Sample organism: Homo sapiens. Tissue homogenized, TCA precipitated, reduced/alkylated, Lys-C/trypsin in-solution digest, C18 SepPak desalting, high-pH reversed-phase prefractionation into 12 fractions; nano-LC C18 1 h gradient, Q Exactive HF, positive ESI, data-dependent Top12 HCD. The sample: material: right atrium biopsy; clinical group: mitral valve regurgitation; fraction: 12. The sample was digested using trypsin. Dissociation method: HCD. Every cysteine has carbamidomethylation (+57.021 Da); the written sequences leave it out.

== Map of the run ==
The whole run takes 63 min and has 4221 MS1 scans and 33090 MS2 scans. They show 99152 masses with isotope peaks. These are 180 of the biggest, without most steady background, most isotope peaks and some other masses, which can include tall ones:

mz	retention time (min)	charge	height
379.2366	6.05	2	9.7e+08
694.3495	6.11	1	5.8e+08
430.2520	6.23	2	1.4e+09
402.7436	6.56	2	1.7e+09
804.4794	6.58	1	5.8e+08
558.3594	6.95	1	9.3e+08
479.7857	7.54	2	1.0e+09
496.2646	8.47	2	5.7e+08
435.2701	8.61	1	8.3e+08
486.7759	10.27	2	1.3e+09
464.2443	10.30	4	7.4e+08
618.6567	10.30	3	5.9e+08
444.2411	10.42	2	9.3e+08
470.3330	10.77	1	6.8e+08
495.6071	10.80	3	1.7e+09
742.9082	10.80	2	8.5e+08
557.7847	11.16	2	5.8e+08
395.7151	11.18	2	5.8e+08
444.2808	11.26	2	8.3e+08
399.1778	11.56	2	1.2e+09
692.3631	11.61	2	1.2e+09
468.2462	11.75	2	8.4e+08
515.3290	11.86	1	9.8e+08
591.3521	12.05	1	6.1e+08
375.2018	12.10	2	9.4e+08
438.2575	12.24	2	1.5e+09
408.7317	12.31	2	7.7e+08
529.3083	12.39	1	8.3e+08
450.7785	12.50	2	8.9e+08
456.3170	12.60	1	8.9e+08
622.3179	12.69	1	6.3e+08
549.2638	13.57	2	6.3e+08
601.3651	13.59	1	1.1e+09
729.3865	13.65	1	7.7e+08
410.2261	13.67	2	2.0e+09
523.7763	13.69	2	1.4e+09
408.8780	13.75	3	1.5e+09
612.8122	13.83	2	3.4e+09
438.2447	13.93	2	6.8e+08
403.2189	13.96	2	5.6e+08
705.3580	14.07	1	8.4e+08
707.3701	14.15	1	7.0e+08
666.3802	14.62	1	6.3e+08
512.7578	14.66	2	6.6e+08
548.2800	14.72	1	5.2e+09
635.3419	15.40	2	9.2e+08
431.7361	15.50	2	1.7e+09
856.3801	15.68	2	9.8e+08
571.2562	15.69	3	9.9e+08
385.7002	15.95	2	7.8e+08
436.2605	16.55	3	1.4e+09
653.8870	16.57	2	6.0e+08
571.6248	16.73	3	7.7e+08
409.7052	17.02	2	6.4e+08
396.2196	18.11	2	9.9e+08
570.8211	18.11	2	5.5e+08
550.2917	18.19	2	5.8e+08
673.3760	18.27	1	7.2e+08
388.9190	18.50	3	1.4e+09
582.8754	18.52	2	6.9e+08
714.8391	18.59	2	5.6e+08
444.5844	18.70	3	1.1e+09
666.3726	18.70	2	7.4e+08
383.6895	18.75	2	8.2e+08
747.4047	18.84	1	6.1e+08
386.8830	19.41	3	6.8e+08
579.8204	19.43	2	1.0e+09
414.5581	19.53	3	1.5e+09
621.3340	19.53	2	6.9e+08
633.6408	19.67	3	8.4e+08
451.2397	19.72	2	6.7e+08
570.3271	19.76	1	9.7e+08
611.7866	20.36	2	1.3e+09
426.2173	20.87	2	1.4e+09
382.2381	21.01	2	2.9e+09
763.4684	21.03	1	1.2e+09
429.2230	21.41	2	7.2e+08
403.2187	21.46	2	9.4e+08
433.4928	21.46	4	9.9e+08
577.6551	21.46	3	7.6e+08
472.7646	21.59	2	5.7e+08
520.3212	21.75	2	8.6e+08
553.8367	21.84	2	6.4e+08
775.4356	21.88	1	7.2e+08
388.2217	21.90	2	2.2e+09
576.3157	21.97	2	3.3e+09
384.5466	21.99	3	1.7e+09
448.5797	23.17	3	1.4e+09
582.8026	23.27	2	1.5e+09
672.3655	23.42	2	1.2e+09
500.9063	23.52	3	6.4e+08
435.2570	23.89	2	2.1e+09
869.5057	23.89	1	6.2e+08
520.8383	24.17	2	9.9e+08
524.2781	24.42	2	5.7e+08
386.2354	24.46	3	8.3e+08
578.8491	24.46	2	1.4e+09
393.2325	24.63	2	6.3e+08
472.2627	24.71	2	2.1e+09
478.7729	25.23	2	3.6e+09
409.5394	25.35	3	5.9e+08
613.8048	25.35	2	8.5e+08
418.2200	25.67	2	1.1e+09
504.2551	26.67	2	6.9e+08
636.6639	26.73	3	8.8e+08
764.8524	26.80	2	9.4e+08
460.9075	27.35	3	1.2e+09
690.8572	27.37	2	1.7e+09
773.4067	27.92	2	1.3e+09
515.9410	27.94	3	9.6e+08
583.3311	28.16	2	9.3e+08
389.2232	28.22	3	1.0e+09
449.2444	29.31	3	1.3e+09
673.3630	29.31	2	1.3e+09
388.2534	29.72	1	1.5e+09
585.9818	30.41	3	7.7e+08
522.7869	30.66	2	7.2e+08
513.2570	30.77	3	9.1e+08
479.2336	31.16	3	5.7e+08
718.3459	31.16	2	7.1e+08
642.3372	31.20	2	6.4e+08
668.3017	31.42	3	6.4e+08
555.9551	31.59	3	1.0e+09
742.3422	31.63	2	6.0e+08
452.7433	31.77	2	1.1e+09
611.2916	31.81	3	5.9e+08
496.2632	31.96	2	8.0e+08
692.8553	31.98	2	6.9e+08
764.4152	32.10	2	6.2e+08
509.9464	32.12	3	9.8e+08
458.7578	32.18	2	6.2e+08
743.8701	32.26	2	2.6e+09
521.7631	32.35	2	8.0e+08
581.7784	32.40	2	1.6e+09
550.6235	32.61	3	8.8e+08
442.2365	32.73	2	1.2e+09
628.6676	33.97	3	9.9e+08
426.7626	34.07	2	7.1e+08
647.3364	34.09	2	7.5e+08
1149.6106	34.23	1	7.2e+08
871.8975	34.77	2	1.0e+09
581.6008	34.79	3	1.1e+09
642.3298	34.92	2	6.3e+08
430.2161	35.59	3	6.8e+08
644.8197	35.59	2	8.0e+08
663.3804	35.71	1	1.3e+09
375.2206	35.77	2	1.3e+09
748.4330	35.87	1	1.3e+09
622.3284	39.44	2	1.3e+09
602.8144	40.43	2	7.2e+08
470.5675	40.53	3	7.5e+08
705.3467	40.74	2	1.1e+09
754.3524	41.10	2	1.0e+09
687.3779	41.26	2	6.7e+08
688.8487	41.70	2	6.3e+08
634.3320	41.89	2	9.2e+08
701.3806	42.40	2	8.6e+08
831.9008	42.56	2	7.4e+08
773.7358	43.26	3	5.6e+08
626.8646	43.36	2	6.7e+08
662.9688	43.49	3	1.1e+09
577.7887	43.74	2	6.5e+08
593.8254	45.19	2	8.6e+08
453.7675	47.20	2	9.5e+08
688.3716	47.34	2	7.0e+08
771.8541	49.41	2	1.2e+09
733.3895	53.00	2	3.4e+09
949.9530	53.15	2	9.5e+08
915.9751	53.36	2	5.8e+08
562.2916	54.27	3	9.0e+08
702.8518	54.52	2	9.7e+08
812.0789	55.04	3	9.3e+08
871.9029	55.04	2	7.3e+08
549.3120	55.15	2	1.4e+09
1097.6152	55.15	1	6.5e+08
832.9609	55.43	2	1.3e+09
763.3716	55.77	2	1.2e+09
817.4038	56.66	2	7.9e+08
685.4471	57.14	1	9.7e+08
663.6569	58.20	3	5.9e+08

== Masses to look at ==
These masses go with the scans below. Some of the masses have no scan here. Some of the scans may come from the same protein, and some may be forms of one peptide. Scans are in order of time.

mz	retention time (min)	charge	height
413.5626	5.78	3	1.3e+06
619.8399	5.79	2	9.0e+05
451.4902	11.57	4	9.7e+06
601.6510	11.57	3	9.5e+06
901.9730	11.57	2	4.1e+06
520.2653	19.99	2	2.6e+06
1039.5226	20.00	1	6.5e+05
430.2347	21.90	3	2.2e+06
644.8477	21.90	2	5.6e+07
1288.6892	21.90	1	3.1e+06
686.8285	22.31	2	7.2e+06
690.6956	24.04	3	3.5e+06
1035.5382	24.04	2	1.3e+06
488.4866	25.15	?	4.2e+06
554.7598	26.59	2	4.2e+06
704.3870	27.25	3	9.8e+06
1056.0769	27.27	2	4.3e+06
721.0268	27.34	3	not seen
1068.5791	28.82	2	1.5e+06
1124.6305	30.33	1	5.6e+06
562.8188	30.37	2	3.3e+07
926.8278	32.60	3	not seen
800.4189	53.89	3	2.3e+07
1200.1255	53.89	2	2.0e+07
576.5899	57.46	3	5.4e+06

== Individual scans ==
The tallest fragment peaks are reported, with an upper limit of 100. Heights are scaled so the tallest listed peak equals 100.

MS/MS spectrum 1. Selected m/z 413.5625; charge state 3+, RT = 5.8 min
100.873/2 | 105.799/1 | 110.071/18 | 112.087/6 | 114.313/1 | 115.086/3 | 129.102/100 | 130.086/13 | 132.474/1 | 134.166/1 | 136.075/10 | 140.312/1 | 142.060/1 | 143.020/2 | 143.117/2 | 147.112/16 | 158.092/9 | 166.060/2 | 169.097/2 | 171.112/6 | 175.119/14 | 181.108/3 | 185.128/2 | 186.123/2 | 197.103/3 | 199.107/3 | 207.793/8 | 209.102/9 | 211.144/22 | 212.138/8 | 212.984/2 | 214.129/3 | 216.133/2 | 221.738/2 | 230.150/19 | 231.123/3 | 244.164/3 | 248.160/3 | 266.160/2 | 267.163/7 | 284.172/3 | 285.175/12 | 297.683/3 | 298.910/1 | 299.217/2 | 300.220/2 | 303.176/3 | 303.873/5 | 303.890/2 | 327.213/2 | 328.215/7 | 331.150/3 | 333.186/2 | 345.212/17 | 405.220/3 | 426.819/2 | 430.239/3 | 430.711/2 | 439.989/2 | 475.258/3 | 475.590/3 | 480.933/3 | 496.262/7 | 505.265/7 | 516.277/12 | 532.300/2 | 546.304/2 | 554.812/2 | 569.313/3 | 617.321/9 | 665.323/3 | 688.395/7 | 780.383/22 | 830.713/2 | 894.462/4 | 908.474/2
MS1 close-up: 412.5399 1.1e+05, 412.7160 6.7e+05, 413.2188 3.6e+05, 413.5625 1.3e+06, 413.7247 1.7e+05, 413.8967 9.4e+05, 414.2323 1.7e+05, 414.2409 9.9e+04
Proposed peptides:
1. TKTKYTGNPTK [secure]
Annotated peaks: 129.102 -> y1-H2O; 130.086 -> y1-NH3; 136.075 -> imm Y; 147.112 -> y1; 212.138 -> b2-H2O; 230.150 -> b2; 248.160 -> y2; 345.212 -> y3; 496.262 -> b9++; 505.265 -> y9++; 516.277 -> y5; 569.313 -> y10++; 617.321 -> y6; 780.383 -> y7; 894.462 -> b8; 908.474 -> y8

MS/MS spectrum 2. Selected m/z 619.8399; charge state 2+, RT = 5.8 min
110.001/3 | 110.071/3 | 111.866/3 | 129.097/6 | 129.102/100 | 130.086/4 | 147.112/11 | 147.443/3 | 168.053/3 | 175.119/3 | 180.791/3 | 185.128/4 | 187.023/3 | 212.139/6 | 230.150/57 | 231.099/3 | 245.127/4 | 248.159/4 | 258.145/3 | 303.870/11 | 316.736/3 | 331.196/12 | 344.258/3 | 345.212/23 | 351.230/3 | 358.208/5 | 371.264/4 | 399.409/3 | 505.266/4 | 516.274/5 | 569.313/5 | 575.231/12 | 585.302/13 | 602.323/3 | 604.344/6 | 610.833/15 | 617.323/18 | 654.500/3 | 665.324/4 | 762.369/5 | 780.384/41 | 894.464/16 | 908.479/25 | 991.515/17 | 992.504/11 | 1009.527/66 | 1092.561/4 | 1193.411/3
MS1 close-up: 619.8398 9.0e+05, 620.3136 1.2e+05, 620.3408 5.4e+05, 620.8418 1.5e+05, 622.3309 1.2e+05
Same neutral mass as scan 1, in a different charge state and at about the same time. Shared peaks include that scan's y2, y3, y5, y6, y7, y8, y9++ and y10++.
Proposed peptides:
1. TKTKYTGNPTK [secure]
Annotated peaks: 129.102 -> y1-H2O; 130.086 -> y1-NH3; 147.112 -> y1; 212.139 -> b2-H2O; 230.150 -> b2; 248.159 -> y2; 331.196 -> b3; 345.212 -> y3; 505.266 -> y9++; 516.274 -> y5; 569.313 -> y10++; 604.344 -> b5-H2O; 610.833 -> prec-H2O++; 617.323 -> y6; 762.369 -> y7-H2O; 780.384 -> y7; 894.464 -> b8; 908.479 -> y8; 991.515 -> b9; 992.504 -> y9-NH3; 1009.527 -> y9; 1092.561 -> b10

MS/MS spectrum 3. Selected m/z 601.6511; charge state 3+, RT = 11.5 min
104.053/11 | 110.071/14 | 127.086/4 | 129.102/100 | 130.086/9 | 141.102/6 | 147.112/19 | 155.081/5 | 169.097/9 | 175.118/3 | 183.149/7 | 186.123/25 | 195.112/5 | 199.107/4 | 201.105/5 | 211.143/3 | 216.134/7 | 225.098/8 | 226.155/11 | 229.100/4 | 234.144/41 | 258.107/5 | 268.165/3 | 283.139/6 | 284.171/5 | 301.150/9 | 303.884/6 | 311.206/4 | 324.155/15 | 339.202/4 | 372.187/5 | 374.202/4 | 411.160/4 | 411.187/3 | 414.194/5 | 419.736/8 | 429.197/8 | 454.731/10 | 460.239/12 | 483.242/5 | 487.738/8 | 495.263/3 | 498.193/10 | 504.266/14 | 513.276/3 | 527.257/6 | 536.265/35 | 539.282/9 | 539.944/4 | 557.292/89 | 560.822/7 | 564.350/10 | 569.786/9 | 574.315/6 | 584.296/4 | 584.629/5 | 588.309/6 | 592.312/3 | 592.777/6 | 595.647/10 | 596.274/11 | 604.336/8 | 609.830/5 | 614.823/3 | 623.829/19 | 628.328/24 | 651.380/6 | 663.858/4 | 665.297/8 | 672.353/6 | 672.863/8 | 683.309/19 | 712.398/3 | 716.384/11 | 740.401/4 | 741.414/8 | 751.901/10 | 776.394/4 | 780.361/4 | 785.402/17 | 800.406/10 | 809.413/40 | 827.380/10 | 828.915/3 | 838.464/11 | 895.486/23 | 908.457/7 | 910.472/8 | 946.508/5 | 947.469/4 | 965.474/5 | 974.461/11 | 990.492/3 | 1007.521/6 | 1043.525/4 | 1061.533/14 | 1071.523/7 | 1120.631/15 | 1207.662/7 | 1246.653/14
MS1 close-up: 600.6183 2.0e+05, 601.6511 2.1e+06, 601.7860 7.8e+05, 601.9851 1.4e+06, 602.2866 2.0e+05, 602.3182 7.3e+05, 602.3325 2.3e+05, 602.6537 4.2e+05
Proposed peptides:
1. GKDASHSPKGPLAPPESK [secure]
Annotated peaks: 110.071 -> imm H; 127.086 -> internal-GP-CO; 129.102 -> y1-H2O; 130.086 -> y1-NH3; 147.112 -> y1; 155.081 -> internal-GP; 169.097 -> b2-NH3; 183.149 -> internal-PL-CO; 186.123 -> b2; 195.112 -> internal-PP; 211.143 -> internal-PL; 216.134 -> y2-H2O; 225.098 -> internal-SH; 226.155 -> internal-PK; 234.144 -> y2; 268.165 -> internal-GPL; 283.139 -> b3-H2O; 301.150 -> b3; 324.155 -> internal-PPE; 339.202 -> internal-GPLA; 372.187 -> b4; 411.160 -> internal-DASH; 411.187 -> internal-PPES; 419.736 -> y8++; 454.731 -> b9++; 460.239 -> y4; 483.242 -> b10++; 539.282 -> y5-H2O; 539.944 -> y16+++; 557.292 -> y5; 560.822 -> y11++; 564.350 -> internal-PKGPLA; 588.309 -> b12++; 595.647 -> prec-H2O+++; 596.274 -> b6; 604.336 -> y12++; 614.823 -> b13-H2O++; 623.829 -> b13++; 628.328 -> y6; 663.858 -> y13-H2O++; 665.297 -> b7-H2O; 672.353 -> b14++; 672.863 -> y13++; 683.309 -> b7; 716.384 -> y14++; 741.414 -> y7; 751.901 -> y15++; 776.394 -> b16-H2O++; 780.361 -> b8; 785.402 -> b16++; 800.406 -> y16-H2O++; 809.413 -> y16++; 828.915 -> b17++; 838.464 -> y8; 895.486 -> y9; 908.457 -> b9; 947.469 -> b10-H2O; 965.474 -> b10; 1120.631 -> y11; 1207.662 -> y12; 1246.653 -> b13

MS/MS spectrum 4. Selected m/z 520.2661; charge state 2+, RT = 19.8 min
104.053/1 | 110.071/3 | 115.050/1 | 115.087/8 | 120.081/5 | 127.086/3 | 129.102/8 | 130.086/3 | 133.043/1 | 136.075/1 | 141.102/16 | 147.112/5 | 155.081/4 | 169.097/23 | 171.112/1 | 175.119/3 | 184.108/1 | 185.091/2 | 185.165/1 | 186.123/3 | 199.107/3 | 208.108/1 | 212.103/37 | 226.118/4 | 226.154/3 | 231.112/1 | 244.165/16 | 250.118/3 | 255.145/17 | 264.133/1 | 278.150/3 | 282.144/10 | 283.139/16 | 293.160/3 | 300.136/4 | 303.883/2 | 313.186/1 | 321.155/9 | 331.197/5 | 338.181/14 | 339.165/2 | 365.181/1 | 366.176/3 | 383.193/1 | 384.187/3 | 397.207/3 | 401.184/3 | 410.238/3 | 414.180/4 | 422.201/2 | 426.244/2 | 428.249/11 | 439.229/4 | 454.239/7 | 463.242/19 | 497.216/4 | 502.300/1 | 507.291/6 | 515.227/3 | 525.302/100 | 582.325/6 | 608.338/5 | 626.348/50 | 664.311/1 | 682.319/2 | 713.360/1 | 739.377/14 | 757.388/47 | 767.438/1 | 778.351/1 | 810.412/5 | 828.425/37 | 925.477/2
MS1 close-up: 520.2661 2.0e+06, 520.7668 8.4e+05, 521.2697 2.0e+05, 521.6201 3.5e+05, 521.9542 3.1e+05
Proposed peptides:
1. GGPAMTPPSPK [secure]
Annotated peaks: 104.053 -> imm M; 115.050 -> b2; 127.086 -> internal-GP-CO; 129.102 -> y1-H2O; 130.086 -> y1-NH3; 141.102 -> internal-PA-CO; 147.112 -> y1; 155.081 -> internal-GP; 169.097 -> internal-PA; 171.112 -> internal-TP-CO; 184.108 -> a3; 185.091 -> internal-PS; 199.107 -> internal-TP; 212.103 -> b3; 226.118 -> internal-GPA; 226.154 -> y2-H2O; 244.165 -> y2; 255.145 -> a4; 264.133 -> internal-PPS-H2O; 282.144 -> internal-PPS; 283.139 -> b4; 300.136 -> internal-PAM; 313.186 -> y3-H2O; 331.197 -> y3; 383.193 -> internal-TPPS; 401.184 -> internal-PAMT; 410.238 -> y4-H2O; 414.180 -> b5; 428.249 -> y4; 454.239 -> y9-H2O++; 463.242 -> y9++; 497.216 -> b6-H2O; 507.291 -> y5-H2O; 515.227 -> b6; 525.302 -> y5; 608.338 -> y6-H2O; 626.348 -> y6; 739.377 -> y7-H2O; 757.388 -> y7; 778.351 -> b9-H2O; 810.412 -> y8-H2O; 828.425 -> y8; 925.477 -> y9

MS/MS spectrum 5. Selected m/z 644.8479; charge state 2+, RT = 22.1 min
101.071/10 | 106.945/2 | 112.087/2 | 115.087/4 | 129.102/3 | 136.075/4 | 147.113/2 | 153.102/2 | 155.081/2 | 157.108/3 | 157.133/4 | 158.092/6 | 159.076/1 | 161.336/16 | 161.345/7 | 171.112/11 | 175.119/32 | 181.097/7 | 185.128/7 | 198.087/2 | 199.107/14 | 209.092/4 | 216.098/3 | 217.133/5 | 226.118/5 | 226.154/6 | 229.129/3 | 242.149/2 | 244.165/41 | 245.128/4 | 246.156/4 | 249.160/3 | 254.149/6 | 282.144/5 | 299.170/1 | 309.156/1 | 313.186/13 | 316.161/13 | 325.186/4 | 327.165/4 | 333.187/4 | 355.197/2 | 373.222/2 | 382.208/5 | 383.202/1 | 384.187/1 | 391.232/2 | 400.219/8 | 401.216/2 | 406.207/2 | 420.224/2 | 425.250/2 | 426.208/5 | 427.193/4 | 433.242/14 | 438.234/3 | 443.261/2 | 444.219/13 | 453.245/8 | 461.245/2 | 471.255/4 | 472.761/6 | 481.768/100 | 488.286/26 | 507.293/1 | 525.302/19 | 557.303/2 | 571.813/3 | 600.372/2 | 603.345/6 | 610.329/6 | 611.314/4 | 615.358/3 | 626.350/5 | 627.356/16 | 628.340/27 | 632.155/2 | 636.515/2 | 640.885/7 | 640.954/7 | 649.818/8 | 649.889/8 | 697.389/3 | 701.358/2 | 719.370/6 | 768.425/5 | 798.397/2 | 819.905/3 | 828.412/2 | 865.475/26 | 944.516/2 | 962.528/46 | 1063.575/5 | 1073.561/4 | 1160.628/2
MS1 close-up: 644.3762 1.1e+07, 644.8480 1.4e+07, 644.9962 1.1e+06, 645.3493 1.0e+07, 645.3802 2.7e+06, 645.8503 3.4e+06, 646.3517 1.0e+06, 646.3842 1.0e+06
Proposed peptides:
1. GAPTPPAATPPSPK [secure]
Annotated peaks: 101.071 -> a2; 129.102 -> y1-H2O; 147.113 -> y1; 171.112 -> internal-PT-CO; 181.097 -> internal-PT-H2O; 199.107 -> internal-PT; 226.118 -> b3; 226.154 -> y2-H2O; 244.165 -> y2; 282.144 -> internal-PPS; 299.170 -> a4; 309.156 -> b4-H2O; 313.186 -> y3-H2O; 327.165 -> b4; 406.207 -> b5-H2O; 433.242 -> y9++; 438.234 -> internal-PPAAT; 472.761 -> y10-H2O++; 481.768 -> y10++; 507.293 -> y5-H2O; 525.302 -> y5; 571.813 -> y12-H2O++; 626.350 -> y6; 697.389 -> y7; 768.425 -> y8; 865.475 -> y9; 944.516 -> y10-H2O; 962.528 -> y10; 1063.575 -> y11; 1160.628 -> y12

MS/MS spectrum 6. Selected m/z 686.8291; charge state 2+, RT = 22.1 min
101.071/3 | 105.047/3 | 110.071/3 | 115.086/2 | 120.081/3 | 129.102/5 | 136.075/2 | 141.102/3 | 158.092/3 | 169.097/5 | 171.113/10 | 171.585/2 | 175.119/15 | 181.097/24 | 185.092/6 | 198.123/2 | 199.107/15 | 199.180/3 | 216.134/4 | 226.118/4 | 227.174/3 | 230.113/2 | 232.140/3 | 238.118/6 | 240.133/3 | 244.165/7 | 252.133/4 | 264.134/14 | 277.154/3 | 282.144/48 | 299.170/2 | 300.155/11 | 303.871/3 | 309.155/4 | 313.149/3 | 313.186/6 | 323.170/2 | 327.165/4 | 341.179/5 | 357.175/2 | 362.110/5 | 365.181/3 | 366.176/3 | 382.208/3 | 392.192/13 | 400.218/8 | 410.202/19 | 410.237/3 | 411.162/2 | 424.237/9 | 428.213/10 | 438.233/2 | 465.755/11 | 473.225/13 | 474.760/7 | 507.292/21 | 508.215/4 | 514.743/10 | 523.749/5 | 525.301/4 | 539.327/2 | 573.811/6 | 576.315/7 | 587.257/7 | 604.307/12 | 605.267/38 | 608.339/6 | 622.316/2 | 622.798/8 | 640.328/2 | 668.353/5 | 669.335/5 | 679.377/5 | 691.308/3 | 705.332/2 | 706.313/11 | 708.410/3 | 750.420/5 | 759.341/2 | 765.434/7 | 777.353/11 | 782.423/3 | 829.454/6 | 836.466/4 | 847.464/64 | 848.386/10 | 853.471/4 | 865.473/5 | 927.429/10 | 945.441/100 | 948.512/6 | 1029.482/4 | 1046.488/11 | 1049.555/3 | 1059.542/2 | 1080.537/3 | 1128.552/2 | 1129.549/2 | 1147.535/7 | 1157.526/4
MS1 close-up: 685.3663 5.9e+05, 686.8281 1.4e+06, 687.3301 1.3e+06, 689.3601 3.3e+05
Proposed peptides:
1. GAPTTPAATPPS[Phospho]PK [secure]
Annotated peaks: 101.071 -> a2; 129.102 -> y1-H2O; 141.102 -> internal-AP-CO; 169.097 -> internal-AP; 171.113 -> internal-PT-CO; 181.097 -> internal-PT-H2O; 198.123 -> a3; 199.107 -> internal-PT; 226.118 -> b3; 240.133 -> internal-PAA; 244.165 -> y2; 282.144 -> internal-PTT-H2O; 299.170 -> a4; 300.155 -> internal-PTT; 309.155 -> b4-H2O; 313.186 -> y3-H3PO4; 327.165 -> b4; 341.179 -> internal-TPAA; 362.110 -> internal-PPS[Phospho]; 400.218 -> a5; 410.202 -> b5-H2O; 410.237 -> y4-H3PO4; 411.162 -> y3; 424.237 -> y9-H3PO4++; 428.213 -> b5; 438.233 -> internal-PAATP; 473.225 -> y9++; 474.760 -> y10-H3PO4++; 507.292 -> y5-H3PO4; 508.215 -> y4; 514.743 -> y10-H2O++; 523.749 -> y10++; 573.811 -> y12-H3PO4++; 587.257 -> y5-H2O; 605.267 -> y5; 608.339 -> y6-H3PO4; 622.798 -> y12++; 679.377 -> y7-H3PO4; 706.313 -> y6; 759.341 -> y7-H2O; 777.353 -> y7; 847.464 -> y9-H3PO4; 848.386 -> y8; 927.429 -> y9-H2O; 945.441 -> y9; 948.512 -> y10-H3PO4; 1046.488 -> y10; 1049.555 -> y11-H3PO4; 1147.535 -> y11

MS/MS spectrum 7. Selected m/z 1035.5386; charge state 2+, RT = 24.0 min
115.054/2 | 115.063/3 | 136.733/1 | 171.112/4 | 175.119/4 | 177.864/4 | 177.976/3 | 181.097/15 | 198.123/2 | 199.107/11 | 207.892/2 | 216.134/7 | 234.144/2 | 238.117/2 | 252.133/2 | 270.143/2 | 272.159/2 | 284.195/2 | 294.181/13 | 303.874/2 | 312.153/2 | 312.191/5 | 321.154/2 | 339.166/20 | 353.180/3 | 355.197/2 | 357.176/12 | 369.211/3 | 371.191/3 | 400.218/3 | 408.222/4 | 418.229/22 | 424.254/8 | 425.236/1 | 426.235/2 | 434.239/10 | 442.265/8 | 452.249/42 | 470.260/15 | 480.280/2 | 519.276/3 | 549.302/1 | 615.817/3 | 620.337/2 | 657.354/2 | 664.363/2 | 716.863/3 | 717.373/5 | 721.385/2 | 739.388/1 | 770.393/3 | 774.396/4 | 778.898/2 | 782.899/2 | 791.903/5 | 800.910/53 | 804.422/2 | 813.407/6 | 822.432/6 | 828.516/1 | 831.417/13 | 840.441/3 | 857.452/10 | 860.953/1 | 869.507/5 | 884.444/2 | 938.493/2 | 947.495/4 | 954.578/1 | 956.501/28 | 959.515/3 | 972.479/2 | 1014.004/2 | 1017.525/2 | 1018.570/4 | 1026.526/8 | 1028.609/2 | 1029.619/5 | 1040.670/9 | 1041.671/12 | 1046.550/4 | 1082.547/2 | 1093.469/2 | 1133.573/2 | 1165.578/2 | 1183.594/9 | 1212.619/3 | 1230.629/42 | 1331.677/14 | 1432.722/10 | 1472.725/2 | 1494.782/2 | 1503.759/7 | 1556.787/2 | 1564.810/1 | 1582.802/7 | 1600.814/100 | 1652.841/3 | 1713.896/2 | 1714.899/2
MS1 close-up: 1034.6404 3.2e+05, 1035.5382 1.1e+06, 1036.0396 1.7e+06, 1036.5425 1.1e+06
Proposed peptides:
1. GTPTLPATTPSSKGGPTTPSSK [secure]
Annotated peaks: 171.112 -> internal-TP-CO; 181.097 -> internal-TP-H2O; 199.107 -> internal-TP; 216.134 -> y2-H2O; 234.144 -> y2; 238.117 -> b3-H2O; 252.133 -> internal-PAT-H2O; 270.143 -> internal-PAT; 294.181 -> internal-PTL-H2O; 312.191 -> internal-PTL; 339.166 -> b4-H2O; 357.176 -> b4; 371.191 -> internal-PATT; 400.218 -> y4-H2O; 418.229 -> y4; 442.265 -> a5; 452.249 -> b5-H2O; 470.260 -> b5; 480.280 -> internal-PTLPA; 519.276 -> y5; 549.302 -> b6-H2O; 615.817 -> y13++; 716.863 -> y15++; 717.373 -> y7; 721.385 -> b8-H2O; 774.396 -> y8; 791.903 -> y17-H2O++; 800.910 -> y17++; 813.407 -> y9-H2O; 822.432 -> b9-H2O; 831.417 -> y9; 840.441 -> b9; 857.452 -> y18++; 947.495 -> y20-H2O++; 956.501 -> y20++; 959.515 -> y10; 1026.526 -> prec-H2O++; 1046.550 -> y11; 1133.573 -> y12; 1212.619 -> y13-H2O; 1230.629 -> y13; 1331.677 -> y14; 1432.722 -> y15; 1503.759 -> y16; 1582.802 -> y17-H2O; 1600.814 -> y17; 1652.841 -> b18; 1713.896 -> y18; 1714.899 -> y18 iso1

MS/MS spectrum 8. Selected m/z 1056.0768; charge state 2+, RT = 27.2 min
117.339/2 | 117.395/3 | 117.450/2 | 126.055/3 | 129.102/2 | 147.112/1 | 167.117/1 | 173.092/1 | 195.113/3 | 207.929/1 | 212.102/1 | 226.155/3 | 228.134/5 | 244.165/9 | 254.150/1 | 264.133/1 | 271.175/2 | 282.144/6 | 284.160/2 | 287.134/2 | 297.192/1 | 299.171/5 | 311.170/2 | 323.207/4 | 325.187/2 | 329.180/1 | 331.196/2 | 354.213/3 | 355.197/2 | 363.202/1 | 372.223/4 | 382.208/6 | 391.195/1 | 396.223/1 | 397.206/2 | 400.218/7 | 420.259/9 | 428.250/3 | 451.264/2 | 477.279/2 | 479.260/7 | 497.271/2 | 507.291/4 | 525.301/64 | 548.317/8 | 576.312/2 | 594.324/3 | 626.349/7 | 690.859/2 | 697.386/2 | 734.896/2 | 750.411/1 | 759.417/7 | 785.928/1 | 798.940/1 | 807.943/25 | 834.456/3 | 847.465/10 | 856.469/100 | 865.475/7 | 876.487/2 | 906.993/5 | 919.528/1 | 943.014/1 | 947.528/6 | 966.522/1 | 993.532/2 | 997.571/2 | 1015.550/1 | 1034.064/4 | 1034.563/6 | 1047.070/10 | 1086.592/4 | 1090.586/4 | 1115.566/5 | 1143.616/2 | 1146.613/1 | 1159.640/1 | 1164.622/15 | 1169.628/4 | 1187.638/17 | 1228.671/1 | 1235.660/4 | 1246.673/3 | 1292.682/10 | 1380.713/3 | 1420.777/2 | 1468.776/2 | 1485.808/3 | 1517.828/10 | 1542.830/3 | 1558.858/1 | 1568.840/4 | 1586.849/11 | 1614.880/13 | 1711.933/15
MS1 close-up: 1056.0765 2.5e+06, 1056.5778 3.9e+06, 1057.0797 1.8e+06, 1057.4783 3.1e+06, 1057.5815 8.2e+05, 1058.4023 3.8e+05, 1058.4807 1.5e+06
Proposed peptides:
1. GGLATPPPKGAPTTPAATPPSPK [secure]
Annotated peaks: 129.102 -> y1-H2O; 147.112 -> y1; 167.117 -> internal-PP-CO; 173.092 -> internal-AT; 195.113 -> internal-PP; 226.155 -> y2-H2O; 228.134 -> b3; 244.165 -> y2; 264.133 -> internal-PPS-H2O; 271.175 -> a4; 282.144 -> internal-PPS; 299.171 -> b4; 323.207 -> internal-PPK; 331.196 -> y3; 354.213 -> internal-PKGA; 372.223 -> a5; 382.208 -> b5-H2O; 397.206 -> internal-PTTP; 400.218 -> b5; 420.259 -> internal-PPPK; 428.250 -> y4; 451.264 -> internal-PPKGA; 477.279 -> internal-PPPKG; 479.260 -> b6-H2O; 497.271 -> b6; 507.291 -> y5-H2O; 525.301 -> y5; 548.317 -> internal-PPPKGA; 576.312 -> b7-H2O; 594.324 -> b7; 626.349 -> y6; 697.386 -> y7; 734.896 -> b17-NH3++; 750.411 -> y8-H2O; 759.417 -> y16++; 798.940 -> y17-H2O++; 807.943 -> y17++; 847.465 -> y9-H2O; 856.469 -> y18++; 865.475 -> y9; 876.487 -> b10; 906.993 -> y19++; 919.528 -> a11; 947.528 -> b11; 966.522 -> y10; 1047.070 -> prec-H2O++; 1146.613 -> y12-H2O; 1164.622 -> y12; 1228.671 -> b14-H2O; 1235.660 -> y13; 1246.673 -> b14; 1292.682 -> y14; 1420.777 -> y15; 1468.776 -> b17-NH3; 1485.808 -> b17; 1517.828 -> y16; 1558.858 -> a18; 1568.840 -> b18-H2O; 1586.849 -> b18; 1614.880 -> y17; 1711.933 -> y18

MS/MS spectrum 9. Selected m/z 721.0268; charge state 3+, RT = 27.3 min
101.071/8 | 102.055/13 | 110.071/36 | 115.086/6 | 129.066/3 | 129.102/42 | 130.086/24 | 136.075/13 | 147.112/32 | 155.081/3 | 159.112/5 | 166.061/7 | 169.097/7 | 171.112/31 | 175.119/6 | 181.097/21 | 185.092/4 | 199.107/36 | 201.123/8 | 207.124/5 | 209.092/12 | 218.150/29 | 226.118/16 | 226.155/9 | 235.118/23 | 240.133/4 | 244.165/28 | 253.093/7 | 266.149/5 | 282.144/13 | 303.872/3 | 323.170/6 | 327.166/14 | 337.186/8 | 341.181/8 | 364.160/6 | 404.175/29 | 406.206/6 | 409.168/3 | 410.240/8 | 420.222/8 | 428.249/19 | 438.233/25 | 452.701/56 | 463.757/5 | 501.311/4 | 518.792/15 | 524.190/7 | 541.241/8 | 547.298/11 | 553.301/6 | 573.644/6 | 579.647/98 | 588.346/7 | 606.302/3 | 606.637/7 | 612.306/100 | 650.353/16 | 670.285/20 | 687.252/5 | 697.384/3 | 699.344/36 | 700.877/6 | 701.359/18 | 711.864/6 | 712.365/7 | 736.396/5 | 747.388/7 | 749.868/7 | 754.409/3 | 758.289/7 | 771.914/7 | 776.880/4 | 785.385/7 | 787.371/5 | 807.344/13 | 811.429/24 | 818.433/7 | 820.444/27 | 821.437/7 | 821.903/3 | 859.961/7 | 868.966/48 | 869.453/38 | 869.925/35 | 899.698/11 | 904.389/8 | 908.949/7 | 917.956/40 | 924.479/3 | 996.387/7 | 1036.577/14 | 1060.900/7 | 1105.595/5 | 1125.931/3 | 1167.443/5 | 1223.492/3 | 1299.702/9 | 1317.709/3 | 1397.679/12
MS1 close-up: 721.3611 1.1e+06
Against scan 5, this peptide measures about 872.38 Da heavier. Recurring here: that scan's b3, b4, y1 and y2. Shifted by that mass, divided by the ion's charge: that scan's y5 to 1397.679 (y14 here), y10++ to 917.956 (y19++ here).
Proposed peptides:
1. GAPTPPAATPPS[Phospho]PKGGPATPSPK [secure]
Annotated peaks: 101.071 -> a2; 129.066 -> b2; 129.102 -> y1-H2O; 130.086 -> y1-NH3; 147.112 -> y1; 226.118 -> b3; 226.155 -> y2-H2O; 240.133 -> internal-PAA; 244.165 -> y2; 266.149 -> internal-PPA; 282.144 -> internal-PSP; 327.166 -> b4; 337.186 -> internal-PPAA; 341.181 -> internal-PAAT; 406.206 -> b5-H2O; 410.240 -> y4-H2O; 428.249 -> y4; 438.233 -> internal-PPAAT; 518.792 -> y11++; 553.301 -> y12-H3PO4++; 650.353 -> y14-H3PO4++; 697.384 -> y7; 699.344 -> y14++; 700.877 -> y15-H3PO4++; 736.396 -> y8-H2O; 749.868 -> y15++; 754.409 -> y8; 771.914 -> y17-H3PO4++; 776.880 -> y16-NH3++; 785.385 -> y16++; 811.429 -> y9; 818.433 -> b19-H3PO4++; 820.444 -> y18-H3PO4++; 868.966 -> y19-H3PO4++; 908.949 -> y19-H2O++; 917.956 -> y19++; 1036.577 -> y11; 1105.595 -> y12-H3PO4; 1299.702 -> y14-H3PO4; 1397.679 -> y14

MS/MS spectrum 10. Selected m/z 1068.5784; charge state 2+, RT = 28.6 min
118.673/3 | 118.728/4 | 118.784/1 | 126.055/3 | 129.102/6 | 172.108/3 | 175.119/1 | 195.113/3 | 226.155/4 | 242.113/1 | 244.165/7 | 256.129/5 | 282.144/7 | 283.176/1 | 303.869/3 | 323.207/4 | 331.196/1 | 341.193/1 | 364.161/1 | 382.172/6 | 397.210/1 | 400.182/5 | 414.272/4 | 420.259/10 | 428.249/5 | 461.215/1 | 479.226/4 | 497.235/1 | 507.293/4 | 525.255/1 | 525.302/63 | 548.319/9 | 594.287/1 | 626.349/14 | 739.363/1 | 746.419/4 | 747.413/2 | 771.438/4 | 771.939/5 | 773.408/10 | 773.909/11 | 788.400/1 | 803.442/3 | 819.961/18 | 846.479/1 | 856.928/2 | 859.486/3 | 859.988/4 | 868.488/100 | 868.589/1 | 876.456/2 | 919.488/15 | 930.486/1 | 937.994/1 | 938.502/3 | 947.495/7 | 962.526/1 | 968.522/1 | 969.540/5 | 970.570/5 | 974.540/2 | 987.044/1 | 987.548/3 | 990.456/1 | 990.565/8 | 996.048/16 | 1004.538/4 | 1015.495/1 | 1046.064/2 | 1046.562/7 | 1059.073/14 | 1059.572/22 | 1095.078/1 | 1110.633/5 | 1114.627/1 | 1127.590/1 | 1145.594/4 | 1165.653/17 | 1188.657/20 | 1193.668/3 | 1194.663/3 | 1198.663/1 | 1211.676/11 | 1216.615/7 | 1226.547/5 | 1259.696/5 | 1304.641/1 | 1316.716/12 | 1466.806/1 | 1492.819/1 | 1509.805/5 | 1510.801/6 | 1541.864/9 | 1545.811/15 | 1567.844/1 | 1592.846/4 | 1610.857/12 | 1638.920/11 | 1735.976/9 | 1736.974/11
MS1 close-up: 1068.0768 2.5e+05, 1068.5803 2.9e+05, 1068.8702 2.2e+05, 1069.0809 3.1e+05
Proposed peptides:
1. GSPGTPPPKGAPTPPAVTPPSPK isolated at M+1 [secure]
Annotated peaks: 129.102 -> y1-H2O; 195.113 -> internal-PP; 226.155 -> y2-H2O; 242.113 -> b3; 244.165 -> y2; 256.129 -> internal-PGT; 282.144 -> internal-PPS; 283.176 -> internal-PKG; 323.207 -> internal-PPK; 331.196 -> y3; 382.172 -> b5-H2O; 400.182 -> b5; 420.259 -> internal-PPPK; 428.249 -> y4; 479.226 -> b6-H2O; 497.235 -> b6; 507.293 -> y5-H2O; 525.302 -> y5; 548.319 -> internal-PPPKGA; 594.287 -> b7; 626.349 -> y6; 771.438 -> y16++; 771.939 -> y16++ iso1; 819.961 -> y17++; 859.486 -> y18-H2O++; 859.988 -> y18-H2O++ iso1; 868.488 -> y18++; 876.456 -> b10; 947.495 -> b11; 987.044 -> y21-H2O++; 987.548 -> y21-H2O++ iso1; 990.565 -> y10; 996.048 -> y21++; 1059.073 -> prec-H2O++; 1059.572 -> prec-NH3++; 1127.590 -> b13-H2O; 1145.594 -> b13; 1188.657 -> y12; 1259.696 -> y13; 1316.716 -> y14; 1509.805 -> b17; 1510.801 -> b17 iso1; 1541.864 -> y16; 1592.846 -> b18-H2O; 1610.857 -> b18; 1638.920 -> y17; 1735.976 -> y18; 1736.974 -> y18 iso1

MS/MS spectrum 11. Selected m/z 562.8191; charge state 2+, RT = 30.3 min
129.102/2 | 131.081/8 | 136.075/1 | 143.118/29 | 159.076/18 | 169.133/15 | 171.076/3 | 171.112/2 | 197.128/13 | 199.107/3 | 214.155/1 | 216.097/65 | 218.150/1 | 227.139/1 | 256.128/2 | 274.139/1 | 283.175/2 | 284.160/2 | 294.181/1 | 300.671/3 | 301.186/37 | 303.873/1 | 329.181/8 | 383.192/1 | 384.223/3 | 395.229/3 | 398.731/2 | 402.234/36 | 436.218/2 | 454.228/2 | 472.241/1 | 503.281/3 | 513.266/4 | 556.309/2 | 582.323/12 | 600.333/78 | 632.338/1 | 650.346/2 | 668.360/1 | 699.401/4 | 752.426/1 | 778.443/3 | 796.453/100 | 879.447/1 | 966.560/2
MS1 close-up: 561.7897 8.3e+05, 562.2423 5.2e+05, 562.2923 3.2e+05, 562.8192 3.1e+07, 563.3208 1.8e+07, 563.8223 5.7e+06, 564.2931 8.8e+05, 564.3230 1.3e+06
Proposed peptides:
1. SAGIPVPTPSAK [secure]
Annotated peaks: 129.102 -> y1-H2O; 131.081 -> a2; 143.118 -> internal-GI-CO; 159.076 -> b2; 169.133 -> internal-PV-CO; 171.112 -> internal-GI; 197.128 -> internal-PV; 199.107 -> internal-PT; 216.097 -> b3; 218.150 -> y2; 256.128 -> internal-PSA; 294.181 -> internal-PVP; 300.671 -> y6++; 301.186 -> a4; 329.181 -> b4; 383.192 -> internal-PTPS; 384.223 -> y4-H2O; 395.229 -> internal-PVPT; 398.731 -> y8++; 402.234 -> y4; 454.228 -> internal-PTPSA; 503.281 -> y5; 582.323 -> y6-H2O; 600.333 -> y6; 699.401 -> y7; 778.443 -> y8-H2O; 796.453 -> y8; 966.560 -> y10

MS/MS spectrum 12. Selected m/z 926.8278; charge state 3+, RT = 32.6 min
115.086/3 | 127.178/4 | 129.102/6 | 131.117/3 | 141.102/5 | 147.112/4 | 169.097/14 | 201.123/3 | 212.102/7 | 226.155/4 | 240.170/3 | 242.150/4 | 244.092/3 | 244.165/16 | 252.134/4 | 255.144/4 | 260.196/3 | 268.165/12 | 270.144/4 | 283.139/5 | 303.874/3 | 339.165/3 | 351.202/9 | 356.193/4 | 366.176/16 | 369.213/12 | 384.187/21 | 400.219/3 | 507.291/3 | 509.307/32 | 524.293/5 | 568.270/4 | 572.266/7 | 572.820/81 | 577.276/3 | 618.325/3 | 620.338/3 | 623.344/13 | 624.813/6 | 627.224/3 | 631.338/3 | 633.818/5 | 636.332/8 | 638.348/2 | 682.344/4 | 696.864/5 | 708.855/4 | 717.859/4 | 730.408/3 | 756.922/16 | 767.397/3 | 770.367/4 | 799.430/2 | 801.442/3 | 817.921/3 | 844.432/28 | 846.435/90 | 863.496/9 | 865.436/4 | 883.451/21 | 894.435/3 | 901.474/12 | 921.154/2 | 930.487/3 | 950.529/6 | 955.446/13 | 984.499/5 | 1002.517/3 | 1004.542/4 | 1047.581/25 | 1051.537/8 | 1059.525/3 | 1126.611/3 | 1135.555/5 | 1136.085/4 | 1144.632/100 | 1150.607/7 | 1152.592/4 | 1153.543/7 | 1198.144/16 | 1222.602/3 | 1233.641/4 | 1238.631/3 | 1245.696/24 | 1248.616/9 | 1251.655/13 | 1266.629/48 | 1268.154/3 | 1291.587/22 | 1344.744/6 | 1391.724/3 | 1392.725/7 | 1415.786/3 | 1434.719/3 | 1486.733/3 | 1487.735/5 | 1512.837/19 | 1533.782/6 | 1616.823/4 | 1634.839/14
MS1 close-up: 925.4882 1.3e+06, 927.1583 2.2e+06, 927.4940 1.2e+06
Proposed peptides:
1. GGPATPSSKGDPTLPAVTPPSPKEPPAPK [secure]
Annotated peaks: 129.102 -> y1-H2O; 141.102 -> internal-PA-CO; 147.112 -> y1; 169.097 -> internal-PA; 201.123 -> internal-VT; 212.102 -> b3; 226.155 -> y2-H2O; 244.165 -> y2; 252.134 -> internal-PAT-H2O; 255.144 -> a4; 268.165 -> internal-PAV; 270.144 -> internal-PAT; 283.139 -> b4; 356.193 -> a5; 366.176 -> b5-H2O; 369.213 -> internal-PAVT; 384.187 -> b5; 400.219 -> internal-PSSK; 507.291 -> internal-PPSPK; 509.307 -> y5; 524.293 -> y10++; 568.270 -> b7; 572.266 -> internal-PSSKGD; 572.820 -> y11++; 577.276 -> b13++; 620.338 -> y6-H2O; 623.344 -> y12++; 624.813 -> b14-H2O++; 633.818 -> b14++; 636.332 -> internal-PPSPKE; 638.348 -> y6; 682.344 -> b15++; 708.855 -> b16-H2O++; 717.859 -> b16++; 756.922 -> y15++; 767.397 -> b17++; 817.921 -> b18++; 863.496 -> y8; 921.154 -> prec-NH3+++; 950.529 -> y9; 955.446 -> b11; 1047.581 -> y10; 1144.632 -> y11; 1153.543 -> b13; 1198.144 -> y24++; 1238.631 -> a14; 1248.616 -> b14-H2O; 1266.629 -> b14; 1268.154 -> b27++; 1344.744 -> y13; 1415.786 -> y14; 1434.719 -> b16; 1512.837 -> y15; 1533.782 -> b17; 1616.823 -> b18-H2O; 1634.839 -> b18

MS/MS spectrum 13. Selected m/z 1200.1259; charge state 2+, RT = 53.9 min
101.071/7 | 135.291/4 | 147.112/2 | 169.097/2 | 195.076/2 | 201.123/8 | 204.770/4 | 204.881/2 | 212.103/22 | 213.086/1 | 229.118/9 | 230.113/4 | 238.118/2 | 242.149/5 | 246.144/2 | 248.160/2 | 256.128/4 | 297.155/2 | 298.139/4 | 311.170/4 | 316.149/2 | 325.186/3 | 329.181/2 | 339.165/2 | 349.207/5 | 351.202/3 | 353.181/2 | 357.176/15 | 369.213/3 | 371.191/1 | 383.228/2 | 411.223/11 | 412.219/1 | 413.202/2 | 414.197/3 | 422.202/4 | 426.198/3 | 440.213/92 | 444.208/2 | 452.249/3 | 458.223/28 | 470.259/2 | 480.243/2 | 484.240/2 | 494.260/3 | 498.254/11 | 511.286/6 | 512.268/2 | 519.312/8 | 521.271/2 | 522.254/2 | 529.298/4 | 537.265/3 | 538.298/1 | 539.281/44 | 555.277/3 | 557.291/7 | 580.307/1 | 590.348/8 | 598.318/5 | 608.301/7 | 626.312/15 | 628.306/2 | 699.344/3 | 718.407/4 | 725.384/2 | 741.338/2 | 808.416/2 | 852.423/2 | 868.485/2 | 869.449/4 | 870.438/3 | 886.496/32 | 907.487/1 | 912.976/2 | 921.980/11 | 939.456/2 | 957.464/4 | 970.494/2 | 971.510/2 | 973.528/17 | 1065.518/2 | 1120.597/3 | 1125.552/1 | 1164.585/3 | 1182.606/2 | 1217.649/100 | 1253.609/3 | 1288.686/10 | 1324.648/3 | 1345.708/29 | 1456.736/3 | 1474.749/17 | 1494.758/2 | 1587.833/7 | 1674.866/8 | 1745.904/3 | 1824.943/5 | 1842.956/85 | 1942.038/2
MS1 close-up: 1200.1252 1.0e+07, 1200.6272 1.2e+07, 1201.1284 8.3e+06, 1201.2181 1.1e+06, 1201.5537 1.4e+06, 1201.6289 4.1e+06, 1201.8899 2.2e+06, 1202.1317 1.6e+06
Proposed peptides:
1. DLQTVPASLEGAPFSPAQAGLTTK [secure]
Annotated peaks: 101.071 -> imm Q; 147.112 -> y1; 169.097 -> internal-PA; 201.123 -> a2; 212.103 -> internal-QT-H2O; 229.118 -> b2; 230.113 -> internal-QT; 238.118 -> internal-PAS-H2O; 242.149 -> internal-LQ; 248.160 -> y2; 256.128 -> internal-PAS; 297.155 -> internal-PAQ; 329.181 -> a3; 339.165 -> b3-H2O; 349.207 -> y3; 357.176 -> b3; 369.213 -> internal-TVPA; 371.191 -> internal-LEGA; 440.213 -> b4-H2O; 458.223 -> b4; 498.254 -> internal-PASLE; 519.312 -> y5; 529.298 -> a5; 538.298 -> internal-PAQAGL; 539.281 -> b5-H2O; 555.277 -> internal-PASLEG; 557.291 -> b5; 590.348 -> y6; 628.306 -> internal-PFSPAQ; 718.407 -> y7; 725.384 -> b7; 868.485 -> y9-H2O; 886.496 -> y9; 907.487 -> b9-H2O; 912.976 -> y19-H2O++; 921.980 -> y19++; 971.510 -> y20++; 973.528 -> y10; 1120.597 -> y11; 1164.585 -> b12-H2O; 1182.606 -> b12; 1217.649 -> y12; 1288.686 -> y13; 1345.708 -> y14; 1456.736 -> y15-H2O; 1474.749 -> y15; 1587.833 -> y16; 1674.866 -> y17; 1745.904 -> y18; 1824.943 -> y19-H2O; 1842.956 -> y19; 1942.038 -> y20

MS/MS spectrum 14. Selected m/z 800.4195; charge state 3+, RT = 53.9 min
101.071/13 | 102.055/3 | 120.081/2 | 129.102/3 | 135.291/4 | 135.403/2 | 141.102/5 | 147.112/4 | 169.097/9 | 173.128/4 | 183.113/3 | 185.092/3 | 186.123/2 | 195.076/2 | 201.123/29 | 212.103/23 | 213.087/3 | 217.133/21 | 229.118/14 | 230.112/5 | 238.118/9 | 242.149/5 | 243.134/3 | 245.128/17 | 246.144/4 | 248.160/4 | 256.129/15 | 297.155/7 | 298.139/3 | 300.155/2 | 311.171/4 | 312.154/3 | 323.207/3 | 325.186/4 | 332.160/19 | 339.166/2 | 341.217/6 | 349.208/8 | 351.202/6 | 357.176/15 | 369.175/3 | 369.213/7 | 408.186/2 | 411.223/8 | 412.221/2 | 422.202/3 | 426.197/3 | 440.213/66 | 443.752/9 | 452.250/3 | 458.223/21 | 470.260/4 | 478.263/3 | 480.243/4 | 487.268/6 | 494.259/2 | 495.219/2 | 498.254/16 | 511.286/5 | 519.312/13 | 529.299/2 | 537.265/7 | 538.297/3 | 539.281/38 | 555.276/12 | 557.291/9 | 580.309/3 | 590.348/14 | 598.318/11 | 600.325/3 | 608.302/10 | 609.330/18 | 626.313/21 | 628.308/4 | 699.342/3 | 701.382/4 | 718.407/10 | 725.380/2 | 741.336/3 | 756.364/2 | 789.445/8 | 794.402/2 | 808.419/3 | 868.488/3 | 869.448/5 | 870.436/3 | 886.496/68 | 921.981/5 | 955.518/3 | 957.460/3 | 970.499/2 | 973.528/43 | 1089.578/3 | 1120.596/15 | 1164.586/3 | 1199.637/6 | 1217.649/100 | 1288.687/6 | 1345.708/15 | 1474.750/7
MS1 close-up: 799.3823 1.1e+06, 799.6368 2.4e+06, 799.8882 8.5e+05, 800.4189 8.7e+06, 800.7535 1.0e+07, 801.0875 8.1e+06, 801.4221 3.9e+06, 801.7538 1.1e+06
Same neutral mass as scan 13, in a different charge state and at about the same time. Recurring here: that scan's y9, y10, y11, y12, y13, y14, y15 and y19++.
Proposed peptides:
1. DLQTVPASLEGAPFSPAQAGLTTK [secure]
Annotated peaks: 101.071 -> imm Q; 102.055 -> imm E; 120.081 -> imm F; 129.102 -> y1-H2O; 141.102 -> internal-PA-CO; 147.112 -> y1; 169.097 -> internal-PA; 185.092 -> internal-SP; 201.123 -> a2; 212.103 -> internal-QT-H2O; 217.133 -> internal-PF-CO; 229.118 -> b2; 230.112 -> internal-QT; 238.118 -> internal-PAS-H2O; 242.149 -> internal-LQ; 243.134 -> internal-LE; 245.128 -> internal-PF; 248.160 -> y2; 256.129 -> internal-PAS; 297.155 -> internal-PAQ; 300.155 -> internal-LEG; 332.160 -> internal-PFS; 339.166 -> b3-H2O; 349.208 -> y3; 357.176 -> b3; 369.213 -> internal-TVPA; 440.213 -> b4-H2O; 443.752 -> y9++; 458.223 -> b4; 478.263 -> y10-H2O++; 487.268 -> y10++; 498.254 -> internal-PASLE; 519.312 -> y5; 529.299 -> a5; 538.297 -> internal-PAQAGL; 539.281 -> b5-H2O; 555.276 -> internal-PASLEG; 557.291 -> b5; 590.348 -> y6; 600.325 -> y12-H2O++; 609.330 -> y12++; 628.308 -> internal-PFSPAQ; 701.382 -> y7-NH3; 718.407 -> y7; 725.380 -> b7; 789.445 -> y8; 868.488 -> y9-H2O; 886.496 -> y9; 921.981 -> y19++; 955.518 -> y10-H2O; 973.528 -> y10; 1120.596 -> y11; 1164.586 -> b12-H2O; 1199.637 -> y12-H2O; 1217.649 -> y12; 1288.687 -> y13; 1345.708 -> y14; 1474.750 -> y15

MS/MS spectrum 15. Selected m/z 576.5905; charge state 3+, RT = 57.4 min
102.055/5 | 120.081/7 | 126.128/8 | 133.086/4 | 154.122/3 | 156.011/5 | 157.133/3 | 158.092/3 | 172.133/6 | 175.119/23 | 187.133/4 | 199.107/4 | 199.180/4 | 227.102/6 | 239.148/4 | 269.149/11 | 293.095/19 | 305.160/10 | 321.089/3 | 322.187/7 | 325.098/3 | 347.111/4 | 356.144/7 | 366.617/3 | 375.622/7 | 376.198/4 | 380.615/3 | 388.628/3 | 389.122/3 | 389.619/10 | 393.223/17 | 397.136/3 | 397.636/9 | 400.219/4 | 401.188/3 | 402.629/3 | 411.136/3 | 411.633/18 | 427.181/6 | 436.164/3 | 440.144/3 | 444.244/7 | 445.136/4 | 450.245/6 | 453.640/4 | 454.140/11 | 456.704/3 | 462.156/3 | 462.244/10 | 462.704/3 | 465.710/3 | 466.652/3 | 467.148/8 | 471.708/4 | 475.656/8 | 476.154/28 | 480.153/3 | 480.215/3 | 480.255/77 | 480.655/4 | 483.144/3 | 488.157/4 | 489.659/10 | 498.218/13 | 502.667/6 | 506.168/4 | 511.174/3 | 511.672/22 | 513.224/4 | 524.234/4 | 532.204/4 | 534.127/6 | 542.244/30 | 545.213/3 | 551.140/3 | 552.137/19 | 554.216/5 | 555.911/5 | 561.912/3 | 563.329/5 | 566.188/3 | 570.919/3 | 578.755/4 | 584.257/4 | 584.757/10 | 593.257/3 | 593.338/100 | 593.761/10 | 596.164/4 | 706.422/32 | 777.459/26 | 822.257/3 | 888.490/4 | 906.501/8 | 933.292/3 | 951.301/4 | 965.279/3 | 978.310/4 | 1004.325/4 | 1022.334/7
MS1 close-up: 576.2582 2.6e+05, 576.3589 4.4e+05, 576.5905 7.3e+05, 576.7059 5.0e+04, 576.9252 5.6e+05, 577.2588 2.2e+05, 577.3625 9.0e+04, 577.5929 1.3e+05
Proposed peptides: unidentified

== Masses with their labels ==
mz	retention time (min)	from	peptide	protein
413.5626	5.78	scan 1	TKTKYTGNPTK	PCYOX1
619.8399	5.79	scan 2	TKTKYTGNPTK	PCYOX1
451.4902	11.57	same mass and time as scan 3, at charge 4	GKDASHSPKGPLAPPESK	NACA
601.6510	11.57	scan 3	GKDASHSPKGPLAPPESK	NACA
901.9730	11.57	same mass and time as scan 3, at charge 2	GKDASHSPKGPLAPPESK	NACA
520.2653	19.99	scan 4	GGPAMTPPSPK	NACA
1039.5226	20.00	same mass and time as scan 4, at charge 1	GGPAMTPPSPK	NACA
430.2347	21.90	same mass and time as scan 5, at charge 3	GAPTPPAATPPSPK	NACA
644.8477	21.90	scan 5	GAPTPPAATPPSPK	NACA
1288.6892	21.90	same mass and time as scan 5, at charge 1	GAPTPPAATPPSPK	NACA
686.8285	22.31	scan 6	GAPTTPAATPPS[Phospho]PK	NACA
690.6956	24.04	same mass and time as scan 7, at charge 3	GTPTLPATTPSSKGGPTTPSSK	NACA
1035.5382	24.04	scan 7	GTPTLPATTPSSKGGPTTPSSK	NACA
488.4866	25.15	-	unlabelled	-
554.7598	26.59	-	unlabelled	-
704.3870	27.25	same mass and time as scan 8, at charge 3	GGLATPPPKGAPTTPAATPPSPK	NACA
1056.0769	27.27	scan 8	GGLATPPPKGAPTTPAATPPSPK	NACA
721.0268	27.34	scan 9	GAPTPPAATPPS[Phospho]PKGGPATPSPK	NACA
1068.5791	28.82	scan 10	GSPGTPPPKGAPTPPAVTPPSPK isolated at M+1	NACA
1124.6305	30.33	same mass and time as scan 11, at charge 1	SAGIPVPTPSAK	NACA
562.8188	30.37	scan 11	SAGIPVPTPSAK	NACA
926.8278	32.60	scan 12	GGPATPSSKGDPTLPAVTPPSPKEPPAPK	NACA
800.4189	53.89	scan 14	DLQTVPASLEGAPFSPAQAGLTTK	NACA
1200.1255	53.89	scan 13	DLQTVPASLEGAPFSPAQAGLTTK	NACA
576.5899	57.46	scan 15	unlabelled	-

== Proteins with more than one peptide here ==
- Scans 3, 4, 5, 6, 7, 8, 9, 10, 11, 12, 13 and 14: 11 peptides of Nascent polypeptide-associated complex subunit alpha, muscle-specific form (NACA, E9PAV3). These scans cover residues 531-554, 938-960, 1124-1160, 1322-1366, 1380-1390, 1454-1482, 1751-1768 and 1867-1878 of its 2078 residues.